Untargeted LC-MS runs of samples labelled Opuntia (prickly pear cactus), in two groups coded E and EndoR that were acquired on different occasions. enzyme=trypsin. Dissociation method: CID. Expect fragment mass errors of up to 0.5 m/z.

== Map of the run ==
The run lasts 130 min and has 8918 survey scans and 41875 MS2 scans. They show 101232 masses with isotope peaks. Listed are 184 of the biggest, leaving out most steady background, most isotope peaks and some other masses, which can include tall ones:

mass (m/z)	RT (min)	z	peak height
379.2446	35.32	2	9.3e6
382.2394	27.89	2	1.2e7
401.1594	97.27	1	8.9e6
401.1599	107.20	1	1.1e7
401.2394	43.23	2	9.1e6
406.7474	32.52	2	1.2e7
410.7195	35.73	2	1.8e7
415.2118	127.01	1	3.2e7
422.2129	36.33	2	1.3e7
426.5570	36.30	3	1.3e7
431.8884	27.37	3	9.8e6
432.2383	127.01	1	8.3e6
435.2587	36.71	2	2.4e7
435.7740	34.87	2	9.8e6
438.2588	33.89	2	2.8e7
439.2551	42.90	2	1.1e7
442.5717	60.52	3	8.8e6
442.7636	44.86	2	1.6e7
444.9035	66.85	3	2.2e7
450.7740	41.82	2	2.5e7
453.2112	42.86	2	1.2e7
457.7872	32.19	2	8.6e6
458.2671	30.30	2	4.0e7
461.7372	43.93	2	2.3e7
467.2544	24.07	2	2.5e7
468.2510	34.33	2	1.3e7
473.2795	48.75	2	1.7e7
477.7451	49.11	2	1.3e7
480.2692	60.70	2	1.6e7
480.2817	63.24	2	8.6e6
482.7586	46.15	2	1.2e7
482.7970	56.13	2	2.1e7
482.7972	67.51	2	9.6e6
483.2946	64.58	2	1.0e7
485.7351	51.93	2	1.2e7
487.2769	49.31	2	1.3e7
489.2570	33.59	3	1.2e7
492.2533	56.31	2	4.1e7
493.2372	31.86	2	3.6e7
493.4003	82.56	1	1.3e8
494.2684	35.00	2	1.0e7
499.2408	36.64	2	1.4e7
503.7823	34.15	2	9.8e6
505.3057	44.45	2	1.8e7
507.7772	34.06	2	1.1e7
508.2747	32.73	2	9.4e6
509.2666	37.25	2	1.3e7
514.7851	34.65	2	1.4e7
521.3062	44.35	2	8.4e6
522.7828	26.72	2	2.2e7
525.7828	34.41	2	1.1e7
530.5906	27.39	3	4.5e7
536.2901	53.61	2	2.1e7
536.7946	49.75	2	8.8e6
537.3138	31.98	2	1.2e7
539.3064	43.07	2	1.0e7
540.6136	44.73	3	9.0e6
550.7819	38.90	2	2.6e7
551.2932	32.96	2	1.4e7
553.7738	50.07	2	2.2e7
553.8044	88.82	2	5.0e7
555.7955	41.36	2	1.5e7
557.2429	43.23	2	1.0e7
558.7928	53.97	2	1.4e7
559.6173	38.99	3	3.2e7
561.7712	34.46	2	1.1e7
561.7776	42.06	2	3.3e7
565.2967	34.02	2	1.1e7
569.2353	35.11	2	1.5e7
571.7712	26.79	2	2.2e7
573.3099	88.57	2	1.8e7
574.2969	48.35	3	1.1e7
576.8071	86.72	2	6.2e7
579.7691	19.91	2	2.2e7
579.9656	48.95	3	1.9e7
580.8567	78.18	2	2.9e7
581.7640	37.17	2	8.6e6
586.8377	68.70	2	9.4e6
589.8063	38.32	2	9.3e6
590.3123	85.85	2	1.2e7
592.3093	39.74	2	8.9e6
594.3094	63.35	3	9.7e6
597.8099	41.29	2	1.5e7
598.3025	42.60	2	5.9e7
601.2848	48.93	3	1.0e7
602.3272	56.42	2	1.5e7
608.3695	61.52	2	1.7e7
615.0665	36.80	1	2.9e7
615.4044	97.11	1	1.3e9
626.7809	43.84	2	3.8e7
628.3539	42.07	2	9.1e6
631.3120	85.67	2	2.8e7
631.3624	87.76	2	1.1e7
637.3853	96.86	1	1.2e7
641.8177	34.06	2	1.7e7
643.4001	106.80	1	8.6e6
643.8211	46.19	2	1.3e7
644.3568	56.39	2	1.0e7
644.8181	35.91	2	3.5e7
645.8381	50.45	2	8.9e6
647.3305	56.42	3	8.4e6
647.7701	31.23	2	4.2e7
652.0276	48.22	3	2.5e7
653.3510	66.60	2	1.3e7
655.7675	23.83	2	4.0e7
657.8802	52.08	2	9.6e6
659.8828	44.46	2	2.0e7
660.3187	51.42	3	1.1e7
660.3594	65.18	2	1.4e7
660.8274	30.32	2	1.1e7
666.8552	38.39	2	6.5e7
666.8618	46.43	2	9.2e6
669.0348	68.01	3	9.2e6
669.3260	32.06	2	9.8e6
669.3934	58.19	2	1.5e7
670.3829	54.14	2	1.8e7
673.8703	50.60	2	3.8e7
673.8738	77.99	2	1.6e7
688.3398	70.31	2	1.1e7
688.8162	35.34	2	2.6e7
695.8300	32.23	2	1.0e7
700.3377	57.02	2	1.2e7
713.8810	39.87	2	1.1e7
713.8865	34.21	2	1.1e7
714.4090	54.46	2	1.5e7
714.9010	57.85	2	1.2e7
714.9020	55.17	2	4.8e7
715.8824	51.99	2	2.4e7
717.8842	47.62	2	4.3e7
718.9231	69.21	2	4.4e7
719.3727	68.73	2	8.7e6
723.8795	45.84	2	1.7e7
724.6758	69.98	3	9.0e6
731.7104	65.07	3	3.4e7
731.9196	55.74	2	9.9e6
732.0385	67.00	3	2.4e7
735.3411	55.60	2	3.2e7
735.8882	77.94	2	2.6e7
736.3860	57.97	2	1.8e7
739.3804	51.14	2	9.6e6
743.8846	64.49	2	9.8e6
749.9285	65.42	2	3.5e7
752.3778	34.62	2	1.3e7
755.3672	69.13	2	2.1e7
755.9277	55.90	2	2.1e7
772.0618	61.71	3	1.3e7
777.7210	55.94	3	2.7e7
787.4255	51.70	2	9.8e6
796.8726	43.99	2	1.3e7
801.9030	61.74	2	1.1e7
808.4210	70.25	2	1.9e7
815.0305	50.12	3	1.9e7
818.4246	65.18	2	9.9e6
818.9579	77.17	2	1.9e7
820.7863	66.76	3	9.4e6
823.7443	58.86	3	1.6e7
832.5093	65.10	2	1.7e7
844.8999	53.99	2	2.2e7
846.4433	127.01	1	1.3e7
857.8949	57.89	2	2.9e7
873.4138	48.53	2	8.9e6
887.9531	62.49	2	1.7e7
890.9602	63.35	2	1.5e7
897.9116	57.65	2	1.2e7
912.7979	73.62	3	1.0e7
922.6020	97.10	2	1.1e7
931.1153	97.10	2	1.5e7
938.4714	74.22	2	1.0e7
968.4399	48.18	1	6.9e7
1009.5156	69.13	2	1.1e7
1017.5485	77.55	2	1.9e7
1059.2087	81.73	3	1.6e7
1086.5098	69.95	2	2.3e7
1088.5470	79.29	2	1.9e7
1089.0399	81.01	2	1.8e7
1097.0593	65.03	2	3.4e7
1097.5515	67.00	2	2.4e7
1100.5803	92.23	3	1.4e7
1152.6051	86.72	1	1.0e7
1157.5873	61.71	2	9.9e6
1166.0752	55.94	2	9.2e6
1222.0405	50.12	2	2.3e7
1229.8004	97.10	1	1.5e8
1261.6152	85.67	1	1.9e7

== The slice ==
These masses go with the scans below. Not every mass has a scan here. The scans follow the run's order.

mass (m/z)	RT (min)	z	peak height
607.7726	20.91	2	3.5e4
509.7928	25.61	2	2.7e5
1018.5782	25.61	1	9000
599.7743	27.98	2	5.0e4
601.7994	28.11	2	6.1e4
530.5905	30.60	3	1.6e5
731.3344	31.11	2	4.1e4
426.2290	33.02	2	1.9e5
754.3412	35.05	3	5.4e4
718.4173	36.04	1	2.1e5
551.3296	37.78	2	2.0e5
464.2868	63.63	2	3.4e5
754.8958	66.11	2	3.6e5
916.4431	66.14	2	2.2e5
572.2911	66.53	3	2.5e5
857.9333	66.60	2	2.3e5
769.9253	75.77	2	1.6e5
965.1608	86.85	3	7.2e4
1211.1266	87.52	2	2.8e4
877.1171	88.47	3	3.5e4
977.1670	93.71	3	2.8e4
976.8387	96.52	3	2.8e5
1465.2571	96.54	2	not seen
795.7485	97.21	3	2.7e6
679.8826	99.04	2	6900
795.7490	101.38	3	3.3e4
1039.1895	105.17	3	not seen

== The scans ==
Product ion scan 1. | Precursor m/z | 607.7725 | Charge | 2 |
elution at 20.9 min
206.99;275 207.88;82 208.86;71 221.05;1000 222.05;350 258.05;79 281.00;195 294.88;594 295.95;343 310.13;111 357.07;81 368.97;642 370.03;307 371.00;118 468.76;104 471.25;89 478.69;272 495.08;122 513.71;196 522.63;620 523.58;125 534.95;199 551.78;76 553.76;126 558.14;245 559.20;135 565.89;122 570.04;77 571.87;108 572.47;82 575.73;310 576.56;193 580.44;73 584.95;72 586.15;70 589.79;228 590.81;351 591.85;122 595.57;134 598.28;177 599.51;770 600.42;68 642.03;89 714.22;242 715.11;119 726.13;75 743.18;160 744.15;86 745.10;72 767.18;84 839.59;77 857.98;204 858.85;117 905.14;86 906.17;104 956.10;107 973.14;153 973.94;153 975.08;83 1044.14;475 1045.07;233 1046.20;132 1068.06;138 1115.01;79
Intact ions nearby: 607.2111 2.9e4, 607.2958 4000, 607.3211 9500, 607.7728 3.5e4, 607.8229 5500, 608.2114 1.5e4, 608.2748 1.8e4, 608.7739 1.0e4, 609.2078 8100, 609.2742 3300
Fragment matches:
* 310.13 = y2
* 495.08 = y4
* 642.03 = y5
* 743.18 = y6
* 857.98 = y7
* 973.14 = y8
* 1044.14 = y9
* 522.63 = y9 2+
* 1115.01 = y10
* 558.14 = y10 2+
* 357.07 = b4
* 905.14 = b9
* 1068.06 = b10
* 726.13 = y6-NH3
* 956.10 = y8-NH3
* 599.51 = p-NH3 2+
* 744.15 = y6 isotope
* 858.85 = y7 isotope
* 1045.07 = y9 isotope
First choice: VAADDTM(ox)NAYK (99%)

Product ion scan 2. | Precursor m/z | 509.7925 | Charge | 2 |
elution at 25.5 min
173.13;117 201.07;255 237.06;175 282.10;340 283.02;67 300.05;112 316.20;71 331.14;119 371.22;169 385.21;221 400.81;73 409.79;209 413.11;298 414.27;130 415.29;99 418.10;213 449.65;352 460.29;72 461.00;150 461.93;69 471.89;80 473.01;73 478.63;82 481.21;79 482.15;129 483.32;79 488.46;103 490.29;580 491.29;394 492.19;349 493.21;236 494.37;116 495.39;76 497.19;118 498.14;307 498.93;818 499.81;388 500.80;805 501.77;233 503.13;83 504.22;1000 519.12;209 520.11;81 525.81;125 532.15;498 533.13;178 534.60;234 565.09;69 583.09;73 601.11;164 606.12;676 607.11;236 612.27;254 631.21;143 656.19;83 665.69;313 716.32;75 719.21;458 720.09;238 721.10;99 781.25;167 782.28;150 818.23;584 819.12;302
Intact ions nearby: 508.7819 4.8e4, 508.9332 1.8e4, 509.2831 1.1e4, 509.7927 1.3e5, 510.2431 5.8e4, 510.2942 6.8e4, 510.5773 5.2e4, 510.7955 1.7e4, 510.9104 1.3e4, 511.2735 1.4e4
Fragment matches:
* 331.14 = y3
* 418.10 = y4
* 519.12 = y5
* 606.12 = y6
* 719.21 = y7
* 818.23 = y8
* 409.79 = y8 2+
* 460.29 = y9 2+
* 201.07 = b2
* 300.05 = b3
* 413.11 = b4
* 601.11 = b6
* 282.10 = b3-H2O
* 482.15 = b5-H2O
* 583.09 = b6-H2O
* 173.13 = a2
* 385.21 = a4
* 500.80 = p-H2O 2+
* 520.11 = y5 isotope
* 607.11 = y6 isotope
* 720.09 = y7 isotope
* 819.12 = y8 isotope
First choice: VTVISTSPSK (99%)

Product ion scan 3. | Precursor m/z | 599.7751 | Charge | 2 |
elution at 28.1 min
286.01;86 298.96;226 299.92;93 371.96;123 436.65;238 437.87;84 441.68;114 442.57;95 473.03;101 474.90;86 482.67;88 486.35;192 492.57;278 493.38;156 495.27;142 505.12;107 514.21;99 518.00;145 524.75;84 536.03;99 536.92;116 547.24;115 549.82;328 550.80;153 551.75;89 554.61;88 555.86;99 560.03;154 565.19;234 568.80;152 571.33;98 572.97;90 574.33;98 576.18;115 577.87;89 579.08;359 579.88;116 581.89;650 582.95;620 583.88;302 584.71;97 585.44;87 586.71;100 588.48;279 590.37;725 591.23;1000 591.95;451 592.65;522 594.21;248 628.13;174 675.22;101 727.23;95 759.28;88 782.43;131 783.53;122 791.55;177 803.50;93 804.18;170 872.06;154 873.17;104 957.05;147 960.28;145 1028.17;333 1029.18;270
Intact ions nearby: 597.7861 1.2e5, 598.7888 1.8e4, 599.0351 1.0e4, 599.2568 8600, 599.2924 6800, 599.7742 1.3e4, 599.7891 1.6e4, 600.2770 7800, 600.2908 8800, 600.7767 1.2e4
Compared with scan 1, the neutral mass is about 15.99 Da lighter. The peaks in common include that scan's y4. Moved by the same mass: that scan's y6 to 727.23, y9 to 1028.17.
Fragment matches:
* 495.27 = y4
* 727.23 = y6
* 1028.17 = y9
* 591.23 = p-H2O 2+
* 1029.18 = y9 isotope
First choice: VAADDTMNAYK (98%)

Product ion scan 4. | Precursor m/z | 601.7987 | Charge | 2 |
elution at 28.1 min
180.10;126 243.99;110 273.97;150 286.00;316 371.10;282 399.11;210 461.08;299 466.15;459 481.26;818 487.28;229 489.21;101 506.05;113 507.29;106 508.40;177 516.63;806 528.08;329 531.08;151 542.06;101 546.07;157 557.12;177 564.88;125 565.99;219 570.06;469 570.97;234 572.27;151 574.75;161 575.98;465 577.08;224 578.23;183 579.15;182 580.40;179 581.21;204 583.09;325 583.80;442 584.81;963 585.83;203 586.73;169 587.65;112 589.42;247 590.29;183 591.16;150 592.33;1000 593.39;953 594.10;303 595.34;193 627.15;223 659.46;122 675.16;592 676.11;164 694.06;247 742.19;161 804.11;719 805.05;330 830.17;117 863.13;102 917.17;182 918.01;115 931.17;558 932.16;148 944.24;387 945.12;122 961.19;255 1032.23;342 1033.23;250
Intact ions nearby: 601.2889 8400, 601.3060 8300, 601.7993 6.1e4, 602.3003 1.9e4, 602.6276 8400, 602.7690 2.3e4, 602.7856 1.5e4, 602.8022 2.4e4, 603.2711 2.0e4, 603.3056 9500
Fragment matches:
* 461.08 = y4
* 575.98 = y5
* 675.16 = y6
* 804.11 = y7
* 917.17 = y8
* 1032.23 = y9
* 516.63 = y9 2+
* 286.00 = b3
* 399.11 = b4
* 528.08 = b5
* 627.15 = b6
* 742.19 = b7
* 371.10 = a4
* 592.33 = p-H2O 2+
* 577.08 = y5 isotope
* 676.11 = y6 isotope
* 805.05 = y7 isotope
* 918.01 = y8 isotope
* 1033.23 = y9 isotope
First choice: VADIEVDGQEK (99%)

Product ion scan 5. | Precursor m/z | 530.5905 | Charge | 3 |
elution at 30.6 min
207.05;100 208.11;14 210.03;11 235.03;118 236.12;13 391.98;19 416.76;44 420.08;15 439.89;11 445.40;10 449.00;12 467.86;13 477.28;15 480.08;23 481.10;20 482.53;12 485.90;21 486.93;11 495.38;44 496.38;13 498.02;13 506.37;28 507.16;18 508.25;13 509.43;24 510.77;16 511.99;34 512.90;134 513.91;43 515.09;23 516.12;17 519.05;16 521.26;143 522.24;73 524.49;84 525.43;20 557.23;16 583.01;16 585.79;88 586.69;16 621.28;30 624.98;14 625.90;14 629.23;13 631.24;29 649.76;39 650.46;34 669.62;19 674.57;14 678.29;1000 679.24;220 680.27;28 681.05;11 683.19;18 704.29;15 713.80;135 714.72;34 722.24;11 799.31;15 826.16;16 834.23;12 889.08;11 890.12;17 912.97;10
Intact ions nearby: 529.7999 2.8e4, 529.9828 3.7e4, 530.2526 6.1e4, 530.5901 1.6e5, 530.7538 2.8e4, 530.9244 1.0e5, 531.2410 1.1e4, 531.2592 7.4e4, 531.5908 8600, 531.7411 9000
Fragment matches:
* 585.79 = y12 2+
* 621.28 = y13 2+
* 649.76 = y14 2+
* 678.29 = y15 2+
* 235.03 = b2
* 495.38 = b12-H2O 2+
* 207.05 = a2
* 713.80 = y16 2+ or b16-H2O 2+
* 524.49 = p-H2O 3+
First choice: YAGGAGGADASESLHVK (99%)

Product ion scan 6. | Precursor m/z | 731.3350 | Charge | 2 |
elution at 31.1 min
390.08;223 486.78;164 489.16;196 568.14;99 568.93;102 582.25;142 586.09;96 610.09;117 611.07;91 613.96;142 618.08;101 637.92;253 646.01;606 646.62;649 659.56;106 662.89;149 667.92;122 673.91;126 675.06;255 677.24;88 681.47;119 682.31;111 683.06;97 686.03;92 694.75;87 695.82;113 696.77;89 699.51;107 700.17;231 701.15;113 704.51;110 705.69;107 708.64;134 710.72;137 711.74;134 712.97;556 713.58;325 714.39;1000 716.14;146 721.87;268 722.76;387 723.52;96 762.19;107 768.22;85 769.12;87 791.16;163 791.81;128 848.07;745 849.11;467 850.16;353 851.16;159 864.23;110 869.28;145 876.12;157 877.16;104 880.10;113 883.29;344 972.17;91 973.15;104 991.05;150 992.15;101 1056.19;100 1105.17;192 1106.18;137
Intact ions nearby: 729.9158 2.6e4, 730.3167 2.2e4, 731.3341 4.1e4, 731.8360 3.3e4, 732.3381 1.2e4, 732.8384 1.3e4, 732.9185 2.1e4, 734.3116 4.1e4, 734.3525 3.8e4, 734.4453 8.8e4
Fragment matches:
* 390.08 = y4
* 489.16 = y5
* 618.08 = y6
* 675.06 = y7
* 762.19 = y8
* 876.12 = y9
* 991.05 = y10
* 1105.17 = y11
* 646.62 = y12 2+
* 586.09 = b5
* 700.17 = b6
* 973.15 = b9
* 568.14 = b5-H2O
* 568.93 = b5-NH3
* 683.06 = b6-NH3
* 769.12 = b7-H2O
* 701.15 = b6 isotope
* 877.16 = y9 isotope
* 992.15 = y10 isotope
* 1106.18 = y11 isotope
First choice: VAWNDNSGEVGGEK (99%)

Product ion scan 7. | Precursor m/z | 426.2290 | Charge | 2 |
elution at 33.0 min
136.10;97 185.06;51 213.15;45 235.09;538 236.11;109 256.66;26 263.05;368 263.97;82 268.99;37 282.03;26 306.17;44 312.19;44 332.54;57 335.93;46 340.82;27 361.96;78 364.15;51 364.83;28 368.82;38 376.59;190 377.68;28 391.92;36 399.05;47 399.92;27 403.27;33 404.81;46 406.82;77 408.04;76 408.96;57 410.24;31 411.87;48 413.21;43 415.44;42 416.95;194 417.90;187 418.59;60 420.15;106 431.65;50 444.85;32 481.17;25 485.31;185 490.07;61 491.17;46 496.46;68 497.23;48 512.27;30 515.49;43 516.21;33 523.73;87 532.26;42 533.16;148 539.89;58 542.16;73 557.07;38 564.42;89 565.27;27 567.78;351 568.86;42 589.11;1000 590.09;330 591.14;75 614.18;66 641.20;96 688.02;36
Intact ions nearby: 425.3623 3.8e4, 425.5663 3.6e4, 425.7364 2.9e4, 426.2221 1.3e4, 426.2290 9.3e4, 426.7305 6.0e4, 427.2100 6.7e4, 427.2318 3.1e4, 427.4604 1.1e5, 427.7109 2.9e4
Fragment matches:
* 490.07 = y4
* 589.11 = y5
* 263.05 = b2
* 361.96 = b3
* 235.09 = a2
* 416.95 = p-H2O 2+
First choice: YVVDIDK (25%)

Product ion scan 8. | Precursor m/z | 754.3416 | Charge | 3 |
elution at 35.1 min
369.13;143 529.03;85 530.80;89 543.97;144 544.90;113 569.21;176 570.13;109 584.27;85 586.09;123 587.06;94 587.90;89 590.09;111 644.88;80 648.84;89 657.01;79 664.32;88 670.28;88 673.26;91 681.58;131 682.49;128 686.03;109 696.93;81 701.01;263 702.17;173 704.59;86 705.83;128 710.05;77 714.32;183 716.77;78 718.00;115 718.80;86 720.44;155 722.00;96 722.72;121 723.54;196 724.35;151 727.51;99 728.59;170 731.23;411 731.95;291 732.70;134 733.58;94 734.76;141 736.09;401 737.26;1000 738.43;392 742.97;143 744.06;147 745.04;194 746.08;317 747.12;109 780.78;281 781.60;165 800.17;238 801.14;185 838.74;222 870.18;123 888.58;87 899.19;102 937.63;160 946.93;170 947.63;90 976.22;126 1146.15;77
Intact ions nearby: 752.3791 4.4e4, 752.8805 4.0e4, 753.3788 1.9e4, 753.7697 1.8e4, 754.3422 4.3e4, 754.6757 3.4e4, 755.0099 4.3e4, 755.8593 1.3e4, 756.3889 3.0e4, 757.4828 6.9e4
Fragment matches:
* 369.13 = y3
* 529.03 = y4
* 586.09 = y5
* 701.01 = y6
* 800.17 = y7
* 899.19 = y8
* 870.18 = y17 2+
* 731.23 = b15 2+
* 780.78 = b16 2+
* 946.93 = b19 2+
* 657.01 = y13-NH3 2+
* 710.05 = a7
* 681.58 = b14 2+ or y20-H2O 3+
First choice: VTTYGESHGGGVGC(cam)VVDGC(cam)PPR (90%)

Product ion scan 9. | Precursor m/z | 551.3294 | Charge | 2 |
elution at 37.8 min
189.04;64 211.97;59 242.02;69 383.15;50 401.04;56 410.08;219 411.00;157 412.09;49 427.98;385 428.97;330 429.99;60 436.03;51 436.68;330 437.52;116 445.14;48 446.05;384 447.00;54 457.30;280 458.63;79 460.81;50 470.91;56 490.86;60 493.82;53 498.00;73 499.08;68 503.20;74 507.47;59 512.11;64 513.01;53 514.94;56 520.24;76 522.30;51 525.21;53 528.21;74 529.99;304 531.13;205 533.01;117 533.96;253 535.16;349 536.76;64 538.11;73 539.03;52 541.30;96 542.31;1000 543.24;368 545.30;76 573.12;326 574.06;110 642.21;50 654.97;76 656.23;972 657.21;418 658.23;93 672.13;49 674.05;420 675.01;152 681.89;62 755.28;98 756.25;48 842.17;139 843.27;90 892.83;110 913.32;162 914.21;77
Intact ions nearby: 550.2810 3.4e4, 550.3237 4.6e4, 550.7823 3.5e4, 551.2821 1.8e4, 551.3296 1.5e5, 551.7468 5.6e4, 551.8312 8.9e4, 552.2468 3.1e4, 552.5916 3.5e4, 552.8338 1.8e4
Fragment matches:
* 656.23 = y6
* 755.28 = y7
* 842.17 = y8
* 913.32 = y9
* 457.30 = y9 2+
* 189.04 = b2
* 446.05 = b5
* 642.21 = b7
* 541.30 = y5-H2O
* 242.02 = b3-H2O
* 427.98 = b5-H2O
* 525.21 = b6-H2O
* 542.31 = p-H2O 2+
* 447.00 = b5 isotope
* 657.21 = y6 isotope
* 756.25 = y7 isotope
* 843.27 = y8 isotope
* 914.21 = y9 isotope
First choice: STASVPVTIVK (99%)

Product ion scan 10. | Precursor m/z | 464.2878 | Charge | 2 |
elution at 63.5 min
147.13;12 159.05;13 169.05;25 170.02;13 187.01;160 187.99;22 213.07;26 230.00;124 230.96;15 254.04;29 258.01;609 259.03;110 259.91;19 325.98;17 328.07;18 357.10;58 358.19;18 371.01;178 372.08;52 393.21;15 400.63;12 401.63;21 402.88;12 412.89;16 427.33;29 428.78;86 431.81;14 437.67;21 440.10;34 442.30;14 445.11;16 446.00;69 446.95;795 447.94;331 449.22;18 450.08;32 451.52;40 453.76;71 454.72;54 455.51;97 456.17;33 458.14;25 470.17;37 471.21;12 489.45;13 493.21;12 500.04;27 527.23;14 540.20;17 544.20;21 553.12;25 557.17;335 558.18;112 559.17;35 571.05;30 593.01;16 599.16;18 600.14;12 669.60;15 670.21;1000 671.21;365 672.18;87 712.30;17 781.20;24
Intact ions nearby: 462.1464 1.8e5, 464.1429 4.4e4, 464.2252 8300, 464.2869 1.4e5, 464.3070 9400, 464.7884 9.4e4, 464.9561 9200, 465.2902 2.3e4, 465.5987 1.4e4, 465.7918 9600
Fragment matches:
* 357.10 = y3
* 470.17 = y4
* 557.17 = y5
* 670.21 = y6
* 428.78 = y7 2+
* 258.01 = b2
* 371.01 = b3
* 458.14 = b4
* 571.05 = b5
* 781.20 = b7
* 440.10 = b4-H2O
* 553.12 = b5-H2O
* 230.00 = a2
* 358.19 = y3 isotope
* 372.08 = b3 isotope
* 471.21 = y4 isotope
* 558.18 = y5 isotope
* 671.21 = y6 isotope
First choice: AWLSLPIK (99%)

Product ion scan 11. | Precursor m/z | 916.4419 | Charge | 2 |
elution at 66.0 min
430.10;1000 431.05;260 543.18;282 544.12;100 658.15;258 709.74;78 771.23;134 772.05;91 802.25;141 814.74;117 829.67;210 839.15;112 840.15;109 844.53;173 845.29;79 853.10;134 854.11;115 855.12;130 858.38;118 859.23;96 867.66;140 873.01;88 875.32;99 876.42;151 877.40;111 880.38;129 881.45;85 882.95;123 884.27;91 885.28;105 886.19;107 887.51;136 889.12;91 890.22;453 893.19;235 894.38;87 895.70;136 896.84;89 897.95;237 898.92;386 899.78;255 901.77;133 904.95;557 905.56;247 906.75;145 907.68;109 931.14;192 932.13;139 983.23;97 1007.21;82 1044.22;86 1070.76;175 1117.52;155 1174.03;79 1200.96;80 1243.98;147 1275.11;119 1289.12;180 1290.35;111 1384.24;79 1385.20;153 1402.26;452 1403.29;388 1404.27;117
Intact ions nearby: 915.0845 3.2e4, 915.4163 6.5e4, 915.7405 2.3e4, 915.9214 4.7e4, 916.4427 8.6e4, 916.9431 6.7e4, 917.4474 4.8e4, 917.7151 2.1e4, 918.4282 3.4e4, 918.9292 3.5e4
Fragment matches:
* 430.10 = y4
* 543.18 = y5
* 658.15 = y6
* 771.23 = y7
* 931.14 = y8
* 1044.22 = y9
* 802.25 = y14 2+
* 1174.03 = b10
* 1402.26 = b12
* 1384.24 = b12-H2O
* 431.05 = y4 isotope
* 544.12 = y5 isotope
* 932.13 = y8 isotope
* 1403.29 = b12 isotope
First choice: VEESLDDLC(cam)LDIPSAR (90%)

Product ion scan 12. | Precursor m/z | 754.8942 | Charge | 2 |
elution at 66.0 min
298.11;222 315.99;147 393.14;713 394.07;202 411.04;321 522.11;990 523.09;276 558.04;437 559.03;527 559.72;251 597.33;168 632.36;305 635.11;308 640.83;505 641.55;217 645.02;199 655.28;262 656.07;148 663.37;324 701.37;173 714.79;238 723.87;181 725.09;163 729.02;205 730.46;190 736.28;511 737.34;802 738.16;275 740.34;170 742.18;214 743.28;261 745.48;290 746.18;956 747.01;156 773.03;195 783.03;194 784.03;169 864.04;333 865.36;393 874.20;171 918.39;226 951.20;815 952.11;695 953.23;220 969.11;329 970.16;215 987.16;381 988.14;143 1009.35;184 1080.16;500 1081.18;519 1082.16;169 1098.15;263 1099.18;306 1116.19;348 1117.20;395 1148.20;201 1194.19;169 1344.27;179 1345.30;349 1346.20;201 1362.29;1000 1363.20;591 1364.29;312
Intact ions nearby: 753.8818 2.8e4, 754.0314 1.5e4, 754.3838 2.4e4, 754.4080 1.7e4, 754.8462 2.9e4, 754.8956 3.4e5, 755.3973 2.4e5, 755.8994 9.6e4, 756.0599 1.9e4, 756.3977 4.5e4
Fragment matches:
* 393.14 = y3
* 522.11 = y4
* 635.11 = y5
* 736.28 = y6
* 864.04 = y7
* 951.20 = y8
* 1080.16 = y9
* 597.33 = y10 2+
* 640.83 = y11 2+
* 315.99 = b3
* 558.04 = b5
* 645.02 = b6
* 773.03 = b7
* 874.20 = b8
* 987.16 = b9
* 1116.19 = b10
* 1362.29 = b12
* 411.04 = b4-H2O
* 1098.15 = b10-H2O
* 1344.27 = b12-H2O
* 745.48 = p-H2O 2+
* 394.07 = y3 isotope
* 523.09 = y4 isotope
* 988.14 = b9 isotope
* 1363.20 = b12 isotope
First choice: DLSLESQTIEFVK (99%)

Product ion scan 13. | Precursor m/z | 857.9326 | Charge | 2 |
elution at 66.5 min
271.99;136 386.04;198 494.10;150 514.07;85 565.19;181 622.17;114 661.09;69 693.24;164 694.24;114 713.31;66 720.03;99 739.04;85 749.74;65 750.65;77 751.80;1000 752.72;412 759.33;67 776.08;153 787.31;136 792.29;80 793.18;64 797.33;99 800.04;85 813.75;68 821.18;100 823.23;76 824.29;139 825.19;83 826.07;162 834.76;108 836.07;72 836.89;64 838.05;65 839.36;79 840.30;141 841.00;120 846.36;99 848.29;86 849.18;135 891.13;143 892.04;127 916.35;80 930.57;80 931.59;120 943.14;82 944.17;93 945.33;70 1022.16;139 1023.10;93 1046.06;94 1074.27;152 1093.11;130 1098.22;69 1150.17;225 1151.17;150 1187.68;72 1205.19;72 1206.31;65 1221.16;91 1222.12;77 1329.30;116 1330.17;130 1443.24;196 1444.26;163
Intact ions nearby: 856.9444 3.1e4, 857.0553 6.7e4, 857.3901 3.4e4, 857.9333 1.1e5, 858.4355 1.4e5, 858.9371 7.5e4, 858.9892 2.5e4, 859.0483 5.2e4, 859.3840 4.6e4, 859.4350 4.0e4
Fragment matches:
* 271.99 = y2
* 386.04 = y3
* 514.07 = y4
* 661.09 = y5
* 776.08 = y6
* 891.13 = y7
* 1022.16 = y8
* 1093.11 = y9
* 1150.17 = y10
* 1221.16 = y11
* 751.80 = y14 2+
* 494.10 = b5
* 565.19 = b6
* 622.17 = b7
* 693.24 = b8
* 824.29 = b9
* 1329.30 = b13
* 825.19 = b9 isotope
* 1023.10 = y8 isotope
* 1151.17 = y10 isotope
* 1222.12 = y11 isotope
First choice: VLPALAGAMDDFQNPR (99%)

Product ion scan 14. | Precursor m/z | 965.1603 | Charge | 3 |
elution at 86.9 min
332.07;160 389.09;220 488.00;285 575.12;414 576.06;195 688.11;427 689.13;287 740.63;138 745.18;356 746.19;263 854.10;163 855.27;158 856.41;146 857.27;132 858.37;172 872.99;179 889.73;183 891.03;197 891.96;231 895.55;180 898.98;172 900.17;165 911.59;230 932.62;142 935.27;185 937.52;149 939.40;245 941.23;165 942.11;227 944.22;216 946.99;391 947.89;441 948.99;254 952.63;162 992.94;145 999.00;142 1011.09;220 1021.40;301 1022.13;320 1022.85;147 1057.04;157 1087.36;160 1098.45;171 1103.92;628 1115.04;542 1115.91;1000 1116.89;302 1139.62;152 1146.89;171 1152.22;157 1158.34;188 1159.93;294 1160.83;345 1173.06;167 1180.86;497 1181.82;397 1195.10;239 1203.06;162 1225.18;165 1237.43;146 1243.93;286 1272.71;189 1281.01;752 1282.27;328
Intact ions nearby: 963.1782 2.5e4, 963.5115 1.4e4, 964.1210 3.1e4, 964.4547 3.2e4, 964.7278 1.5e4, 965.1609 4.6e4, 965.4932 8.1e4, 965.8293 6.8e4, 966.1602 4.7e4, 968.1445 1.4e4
Fragment matches:
* 911.59 = y17 2+
* 992.94 = y18 2+
* 1021.40 = y19 2+
* 1087.36 = y20 2+
* 1115.91 = y21 2+
* 1180.86 = y22 2+
* 858.37 = b17 2+
First choice: FAEALMGMGYELVSGGTENHLVLVNLK selected as M+1 (90%)

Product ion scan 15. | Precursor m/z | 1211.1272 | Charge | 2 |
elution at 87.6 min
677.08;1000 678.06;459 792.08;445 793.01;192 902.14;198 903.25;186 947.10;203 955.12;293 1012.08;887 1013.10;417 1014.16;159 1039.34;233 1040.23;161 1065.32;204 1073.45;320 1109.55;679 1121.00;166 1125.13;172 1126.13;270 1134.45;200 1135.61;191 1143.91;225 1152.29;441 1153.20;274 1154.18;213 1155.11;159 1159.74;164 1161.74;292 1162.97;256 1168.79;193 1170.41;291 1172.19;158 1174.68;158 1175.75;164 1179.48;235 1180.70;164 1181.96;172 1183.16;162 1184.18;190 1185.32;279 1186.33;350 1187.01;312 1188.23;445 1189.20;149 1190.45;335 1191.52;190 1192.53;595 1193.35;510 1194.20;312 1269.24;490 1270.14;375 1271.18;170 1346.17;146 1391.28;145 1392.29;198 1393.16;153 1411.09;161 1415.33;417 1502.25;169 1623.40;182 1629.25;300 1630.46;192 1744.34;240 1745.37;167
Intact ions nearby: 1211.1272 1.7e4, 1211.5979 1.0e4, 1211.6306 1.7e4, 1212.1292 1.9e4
Fragment matches:
* 677.08 = y6
* 792.08 = y7
* 955.12 = y8
* 1012.08 = y9
* 1125.13 = y10
* 1269.24 = y12
* 1623.40 = y15
* 1039.34 = b10
* 1152.29 = b11
* 1134.45 = b11-H2O
* 678.06 = y6 isotope
* 793.01 = y7 isotope
* 1013.10 = y9 isotope
* 1040.23 = b10 isotope
* 1153.20 = b11 isotope
* 1270.14 = y12 isotope
First choice: IQVSDAAIQLLGSLGYDPNYGAR (55%)

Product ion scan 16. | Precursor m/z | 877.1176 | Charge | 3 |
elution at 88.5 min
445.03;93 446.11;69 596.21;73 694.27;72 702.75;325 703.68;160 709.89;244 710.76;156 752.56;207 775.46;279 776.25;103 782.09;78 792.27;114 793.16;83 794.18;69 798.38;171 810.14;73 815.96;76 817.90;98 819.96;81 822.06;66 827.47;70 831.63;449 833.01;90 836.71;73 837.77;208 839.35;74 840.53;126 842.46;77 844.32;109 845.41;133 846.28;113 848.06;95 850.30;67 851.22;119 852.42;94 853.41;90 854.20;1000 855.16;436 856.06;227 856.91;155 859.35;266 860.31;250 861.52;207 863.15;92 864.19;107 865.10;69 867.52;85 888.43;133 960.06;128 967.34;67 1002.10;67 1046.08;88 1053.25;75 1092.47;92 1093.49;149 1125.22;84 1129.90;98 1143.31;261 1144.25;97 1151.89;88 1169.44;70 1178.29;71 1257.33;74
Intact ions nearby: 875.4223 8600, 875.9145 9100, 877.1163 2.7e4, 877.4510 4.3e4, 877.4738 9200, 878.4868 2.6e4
Fragment matches:
* 854.20 = y8
* 967.34 = y9
* 1093.49 = y20 2+
* 709.89 = b13 2+
* 775.46 = b14 2+
* 831.63 = b15 2+
* 888.43 = b16 2+
* 596.21 = y5-NH3
* 855.16 = y8 isotope
First choice: VVFVPNYNVSVAEMLIPGSELSQH (60%)

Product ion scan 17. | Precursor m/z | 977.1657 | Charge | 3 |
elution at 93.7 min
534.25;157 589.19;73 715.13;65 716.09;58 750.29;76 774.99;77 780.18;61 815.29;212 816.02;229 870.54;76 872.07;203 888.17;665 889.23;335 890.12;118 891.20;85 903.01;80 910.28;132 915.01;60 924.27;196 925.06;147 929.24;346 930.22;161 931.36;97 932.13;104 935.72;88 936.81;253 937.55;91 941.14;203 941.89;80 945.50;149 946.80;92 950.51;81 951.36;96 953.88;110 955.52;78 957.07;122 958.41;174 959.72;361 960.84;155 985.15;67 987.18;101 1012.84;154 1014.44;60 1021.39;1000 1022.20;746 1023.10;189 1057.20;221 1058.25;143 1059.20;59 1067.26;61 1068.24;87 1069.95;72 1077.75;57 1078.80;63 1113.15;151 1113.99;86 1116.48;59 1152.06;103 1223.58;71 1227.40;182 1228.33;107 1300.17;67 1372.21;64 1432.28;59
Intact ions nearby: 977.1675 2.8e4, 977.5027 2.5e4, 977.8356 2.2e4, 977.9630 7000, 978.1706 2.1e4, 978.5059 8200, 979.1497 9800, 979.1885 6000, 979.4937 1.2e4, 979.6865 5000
Fragment matches:
* 929.24 = y9
* 1057.20 = y10
* 715.13 = y14 2+
* 872.07 = y17 2+
* 1021.39 = y20 2+
* 1077.75 = y21 2+
* 589.19 = b6
* 774.99 = b8
* 888.17 = b9
* 985.15 = b10
* 1116.48 = b11
* 936.81 = b19 2+
* 815.29 = y16 2+ or y8-NH3
* 1227.40 = y12 or y24 2+
* 889.23 = b9 isotope
* 930.22 = y9 isotope
* 1058.25 = y10 isotope
First choice: AFADALDAIPMALAEN(deam)SGLQPIETLSAAK (60%); alternatively AFADALDAIPMALAENSGLQ(deam)PIETLSAAK (20%)
The peaks do not settle the modification site.

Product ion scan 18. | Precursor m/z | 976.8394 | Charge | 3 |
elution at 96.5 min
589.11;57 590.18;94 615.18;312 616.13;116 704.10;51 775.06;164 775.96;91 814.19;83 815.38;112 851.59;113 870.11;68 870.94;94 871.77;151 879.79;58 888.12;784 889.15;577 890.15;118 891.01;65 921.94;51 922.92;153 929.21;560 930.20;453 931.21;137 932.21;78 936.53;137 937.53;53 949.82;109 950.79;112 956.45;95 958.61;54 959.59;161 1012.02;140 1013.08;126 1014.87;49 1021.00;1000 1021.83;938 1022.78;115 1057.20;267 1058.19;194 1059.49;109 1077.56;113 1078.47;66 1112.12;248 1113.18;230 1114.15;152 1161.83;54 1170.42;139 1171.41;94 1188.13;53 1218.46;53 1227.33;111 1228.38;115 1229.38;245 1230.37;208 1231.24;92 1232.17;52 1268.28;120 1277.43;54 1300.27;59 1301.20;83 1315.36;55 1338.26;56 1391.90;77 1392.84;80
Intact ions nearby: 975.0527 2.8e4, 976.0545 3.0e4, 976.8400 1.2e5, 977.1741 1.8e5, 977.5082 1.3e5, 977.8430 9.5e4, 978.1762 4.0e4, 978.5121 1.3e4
Fragment matches:
* 590.18 = y6
* 929.21 = y9
* 1057.20 = y10
* 1021.00 = y20 2+
* 1077.56 = y21 2+
* 589.11 = b6
* 704.10 = b7
* 775.06 = b8
* 888.12 = b9
* 1300.27 = b13
* 879.79 = b18 2+
* 936.53 = b19 2+
* 814.19 = y8-H2O
* 870.11 = b9-H2O
* 1170.42 = y11 or y23 2+
* 1227.33 = y12 or y24 2+
* 775.96 = b8 isotope
* 1058.19 = y10 isotope
First choice: AFADALDAIPMALAENSGLQPIETLSAAK (90%)

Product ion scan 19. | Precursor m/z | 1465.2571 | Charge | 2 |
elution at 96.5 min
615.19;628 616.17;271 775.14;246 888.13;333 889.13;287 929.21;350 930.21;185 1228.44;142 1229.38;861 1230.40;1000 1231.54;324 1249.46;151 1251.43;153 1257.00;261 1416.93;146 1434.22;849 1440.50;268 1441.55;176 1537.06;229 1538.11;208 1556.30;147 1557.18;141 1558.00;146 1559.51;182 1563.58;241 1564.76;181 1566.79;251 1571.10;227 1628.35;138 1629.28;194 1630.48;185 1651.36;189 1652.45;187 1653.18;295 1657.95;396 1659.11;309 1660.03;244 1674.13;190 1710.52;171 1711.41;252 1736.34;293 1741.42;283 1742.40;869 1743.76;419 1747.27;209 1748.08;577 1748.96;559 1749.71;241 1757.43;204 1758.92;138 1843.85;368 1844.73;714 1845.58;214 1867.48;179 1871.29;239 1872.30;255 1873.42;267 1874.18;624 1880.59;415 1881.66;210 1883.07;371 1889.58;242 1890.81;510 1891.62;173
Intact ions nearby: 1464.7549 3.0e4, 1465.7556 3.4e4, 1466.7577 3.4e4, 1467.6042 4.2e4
Fragment matches:
* 929.21 = y9
* 775.14 = b8
* 888.13 = b9
* 930.21 = y9 isotope
First choice: AFADALDAIPMALAENSGLQPIETLSAAK selected as M+1 (50%)

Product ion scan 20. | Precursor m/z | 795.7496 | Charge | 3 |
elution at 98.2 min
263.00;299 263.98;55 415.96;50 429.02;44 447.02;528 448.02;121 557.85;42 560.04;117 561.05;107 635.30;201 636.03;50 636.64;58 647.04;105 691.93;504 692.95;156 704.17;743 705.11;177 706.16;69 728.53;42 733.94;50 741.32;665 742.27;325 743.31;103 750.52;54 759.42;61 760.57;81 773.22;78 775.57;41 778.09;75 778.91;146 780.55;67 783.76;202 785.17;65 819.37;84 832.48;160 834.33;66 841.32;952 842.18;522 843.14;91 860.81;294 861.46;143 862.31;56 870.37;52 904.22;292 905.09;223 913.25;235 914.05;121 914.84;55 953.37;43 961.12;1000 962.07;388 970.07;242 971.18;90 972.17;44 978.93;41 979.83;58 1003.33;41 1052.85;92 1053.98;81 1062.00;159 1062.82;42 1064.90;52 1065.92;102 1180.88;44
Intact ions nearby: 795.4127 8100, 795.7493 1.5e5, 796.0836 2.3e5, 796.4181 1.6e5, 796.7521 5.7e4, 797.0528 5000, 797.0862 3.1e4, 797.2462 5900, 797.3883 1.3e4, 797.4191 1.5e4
Fragment matches:
* 263.00 = y2
* 447.02 = y4
* 560.04 = y5
* 647.04 = y6
* 704.17 = y7
* 904.22 = y9
* 1003.33 = y10
* 415.96 = b4
* 635.30 = b14 2+
* 691.93 = b15 2+
* 741.32 = b16 2+
* 841.32 = b18 2+
* 913.25 = b20 2+
* 970.07 = b21 2+
* 1062.00 = b23 2+
* 429.02 = y4-H2O
* 773.22 = y8-H2O
* 832.48 = b18-H2O 2+
* 860.81 = b19-H2O 2+
* 961.12 = b21-H2O 2+
* 1052.85 = b23-H2O 2+
* 448.02 = y4 isotope
* 705.11 = y7 isotope
First choice: TANEPSAGTQAAVALVLSGSLPSPF (90%)

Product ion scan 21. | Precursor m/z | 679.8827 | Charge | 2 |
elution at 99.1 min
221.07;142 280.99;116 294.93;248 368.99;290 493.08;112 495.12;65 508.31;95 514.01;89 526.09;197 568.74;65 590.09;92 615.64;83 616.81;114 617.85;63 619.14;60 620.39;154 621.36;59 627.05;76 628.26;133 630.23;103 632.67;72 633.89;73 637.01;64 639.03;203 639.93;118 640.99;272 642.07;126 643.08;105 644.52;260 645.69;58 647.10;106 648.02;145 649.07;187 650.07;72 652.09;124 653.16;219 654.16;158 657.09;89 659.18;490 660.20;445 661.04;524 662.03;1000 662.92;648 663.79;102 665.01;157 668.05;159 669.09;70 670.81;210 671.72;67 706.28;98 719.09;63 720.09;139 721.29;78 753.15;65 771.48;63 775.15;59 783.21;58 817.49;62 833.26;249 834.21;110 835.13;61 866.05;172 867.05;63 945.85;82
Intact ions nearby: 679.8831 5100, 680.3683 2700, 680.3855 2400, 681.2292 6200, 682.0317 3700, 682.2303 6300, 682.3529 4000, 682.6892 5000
Fragment matches:
* 294.93 = y2
* 493.08 = y4
* 720.09 = y7
* 833.26 = y8
* 526.09 = b5
* 639.03 = b6
* 753.15 = b8
* 866.05 = b9
* 670.81 = p-H2O 2+
* 721.29 = y7 isotope
* 834.21 = y8 isotope
* 867.05 = b9 isotope
First choice: IDPSILGGLVVEF (35%)

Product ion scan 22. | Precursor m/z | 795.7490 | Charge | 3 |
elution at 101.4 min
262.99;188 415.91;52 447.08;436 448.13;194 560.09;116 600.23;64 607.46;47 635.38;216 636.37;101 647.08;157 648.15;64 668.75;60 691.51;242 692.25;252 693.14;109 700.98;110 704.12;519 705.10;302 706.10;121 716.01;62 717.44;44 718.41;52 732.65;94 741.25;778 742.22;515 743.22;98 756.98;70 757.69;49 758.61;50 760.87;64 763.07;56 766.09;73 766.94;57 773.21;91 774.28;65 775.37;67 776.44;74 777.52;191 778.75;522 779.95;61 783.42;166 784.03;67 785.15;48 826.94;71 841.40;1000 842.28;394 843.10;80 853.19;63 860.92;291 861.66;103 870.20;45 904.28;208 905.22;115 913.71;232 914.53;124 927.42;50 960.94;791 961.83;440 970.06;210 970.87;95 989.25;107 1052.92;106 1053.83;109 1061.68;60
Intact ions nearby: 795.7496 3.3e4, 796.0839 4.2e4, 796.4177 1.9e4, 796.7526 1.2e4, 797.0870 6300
The same precursor as scan 20, but 3 min later. Recurring here: that scan's b20 2+, b21 2+, y2, y4, y5, y6, y7 and y9.
Fragment matches:
* 262.99 = y2
* 447.08 = y4
* 560.09 = y5
* 647.08 = y6
* 704.12 = y7
* 904.28 = y9
* 415.91 = b4
* 635.38 = b14 2+
* 692.25 = b15 2+
* 741.25 = b16 2+
* 841.40 = b18 2+
* 913.71 = b20 2+
* 970.06 = b21 2+
* 773.21 = y8-H2O
* 860.92 = b19-H2O 2+
* 960.94 = b21-H2O 2+
* 1052.92 = b23-H2O 2+
* 648.15 = y6 isotope
* 705.10 = y7 isotope
* 905.22 = y9 isotope
First choice: TANEPSAGTQAAVALVLSGSLPSPF (90%)

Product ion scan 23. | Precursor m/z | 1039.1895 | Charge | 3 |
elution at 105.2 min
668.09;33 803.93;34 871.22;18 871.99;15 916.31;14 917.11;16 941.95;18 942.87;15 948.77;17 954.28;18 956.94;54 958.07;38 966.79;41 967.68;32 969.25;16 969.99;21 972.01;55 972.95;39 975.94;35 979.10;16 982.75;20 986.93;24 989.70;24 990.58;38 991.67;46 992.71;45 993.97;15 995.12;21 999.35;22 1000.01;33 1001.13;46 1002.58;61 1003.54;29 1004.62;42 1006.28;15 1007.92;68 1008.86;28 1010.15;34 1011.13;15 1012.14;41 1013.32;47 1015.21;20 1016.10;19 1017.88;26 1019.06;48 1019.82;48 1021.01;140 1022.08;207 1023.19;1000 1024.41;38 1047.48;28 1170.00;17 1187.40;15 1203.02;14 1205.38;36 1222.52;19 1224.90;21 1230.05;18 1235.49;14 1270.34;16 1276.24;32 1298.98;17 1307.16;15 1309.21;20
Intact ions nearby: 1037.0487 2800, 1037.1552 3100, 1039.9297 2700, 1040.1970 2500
Fragment matches: no assignments
First choice: unassigned

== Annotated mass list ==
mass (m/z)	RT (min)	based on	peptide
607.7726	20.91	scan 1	VAADDTM(ox)NAYK
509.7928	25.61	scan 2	VTVISTSPSK
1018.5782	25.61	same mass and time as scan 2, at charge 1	VTVISTSPSK
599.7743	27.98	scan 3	VAADDTMNAYK
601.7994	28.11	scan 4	VADIEVDGQEK
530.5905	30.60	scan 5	YAGGAGGADASESLHVK
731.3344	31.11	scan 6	VAWNDNSGEVGGEK
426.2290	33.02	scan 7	YVVDIDK (only a guess)
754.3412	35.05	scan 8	VTTYGESHGGGVGC(cam)VVDGC(cam)PPR
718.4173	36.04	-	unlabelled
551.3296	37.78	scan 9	STASVPVTIVK
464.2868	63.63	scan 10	AWLSLPIK
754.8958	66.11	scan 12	DLSLESQTIEFVK
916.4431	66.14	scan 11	VEESLDDLC(cam)LDIPSAR
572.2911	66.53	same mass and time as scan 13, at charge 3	VLPALAGAMDDFQNPR
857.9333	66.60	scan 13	VLPALAGAMDDFQNPR
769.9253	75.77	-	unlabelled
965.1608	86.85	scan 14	FAEALMGMGYELVSGGTENHLVLVNLK selected as M+1
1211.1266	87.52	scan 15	IQVSDAAIQLLGSLGYDPNYGAR (uncertain)
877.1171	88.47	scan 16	VVFVPNYNVSVAEMLIPGSELSQH (uncertain)
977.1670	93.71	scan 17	AFADALDAIPMALAEN(deam)SGLQPIETLSAAK (uncertain)
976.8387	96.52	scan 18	AFADALDAIPMALAENSGLQPIETLSAAK
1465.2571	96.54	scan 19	AFADALDAIPMALAENSGLQPIETLSAAK selected as M+1 (only a guess)
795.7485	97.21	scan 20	TANEPSAGTQAAVALVLSGSLPSPF
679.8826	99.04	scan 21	IDPSILGGLVVEF (only a guess)
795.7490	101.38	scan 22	TANEPSAGTQAAVALVLSGSLPSPF
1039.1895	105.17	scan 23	unlabelled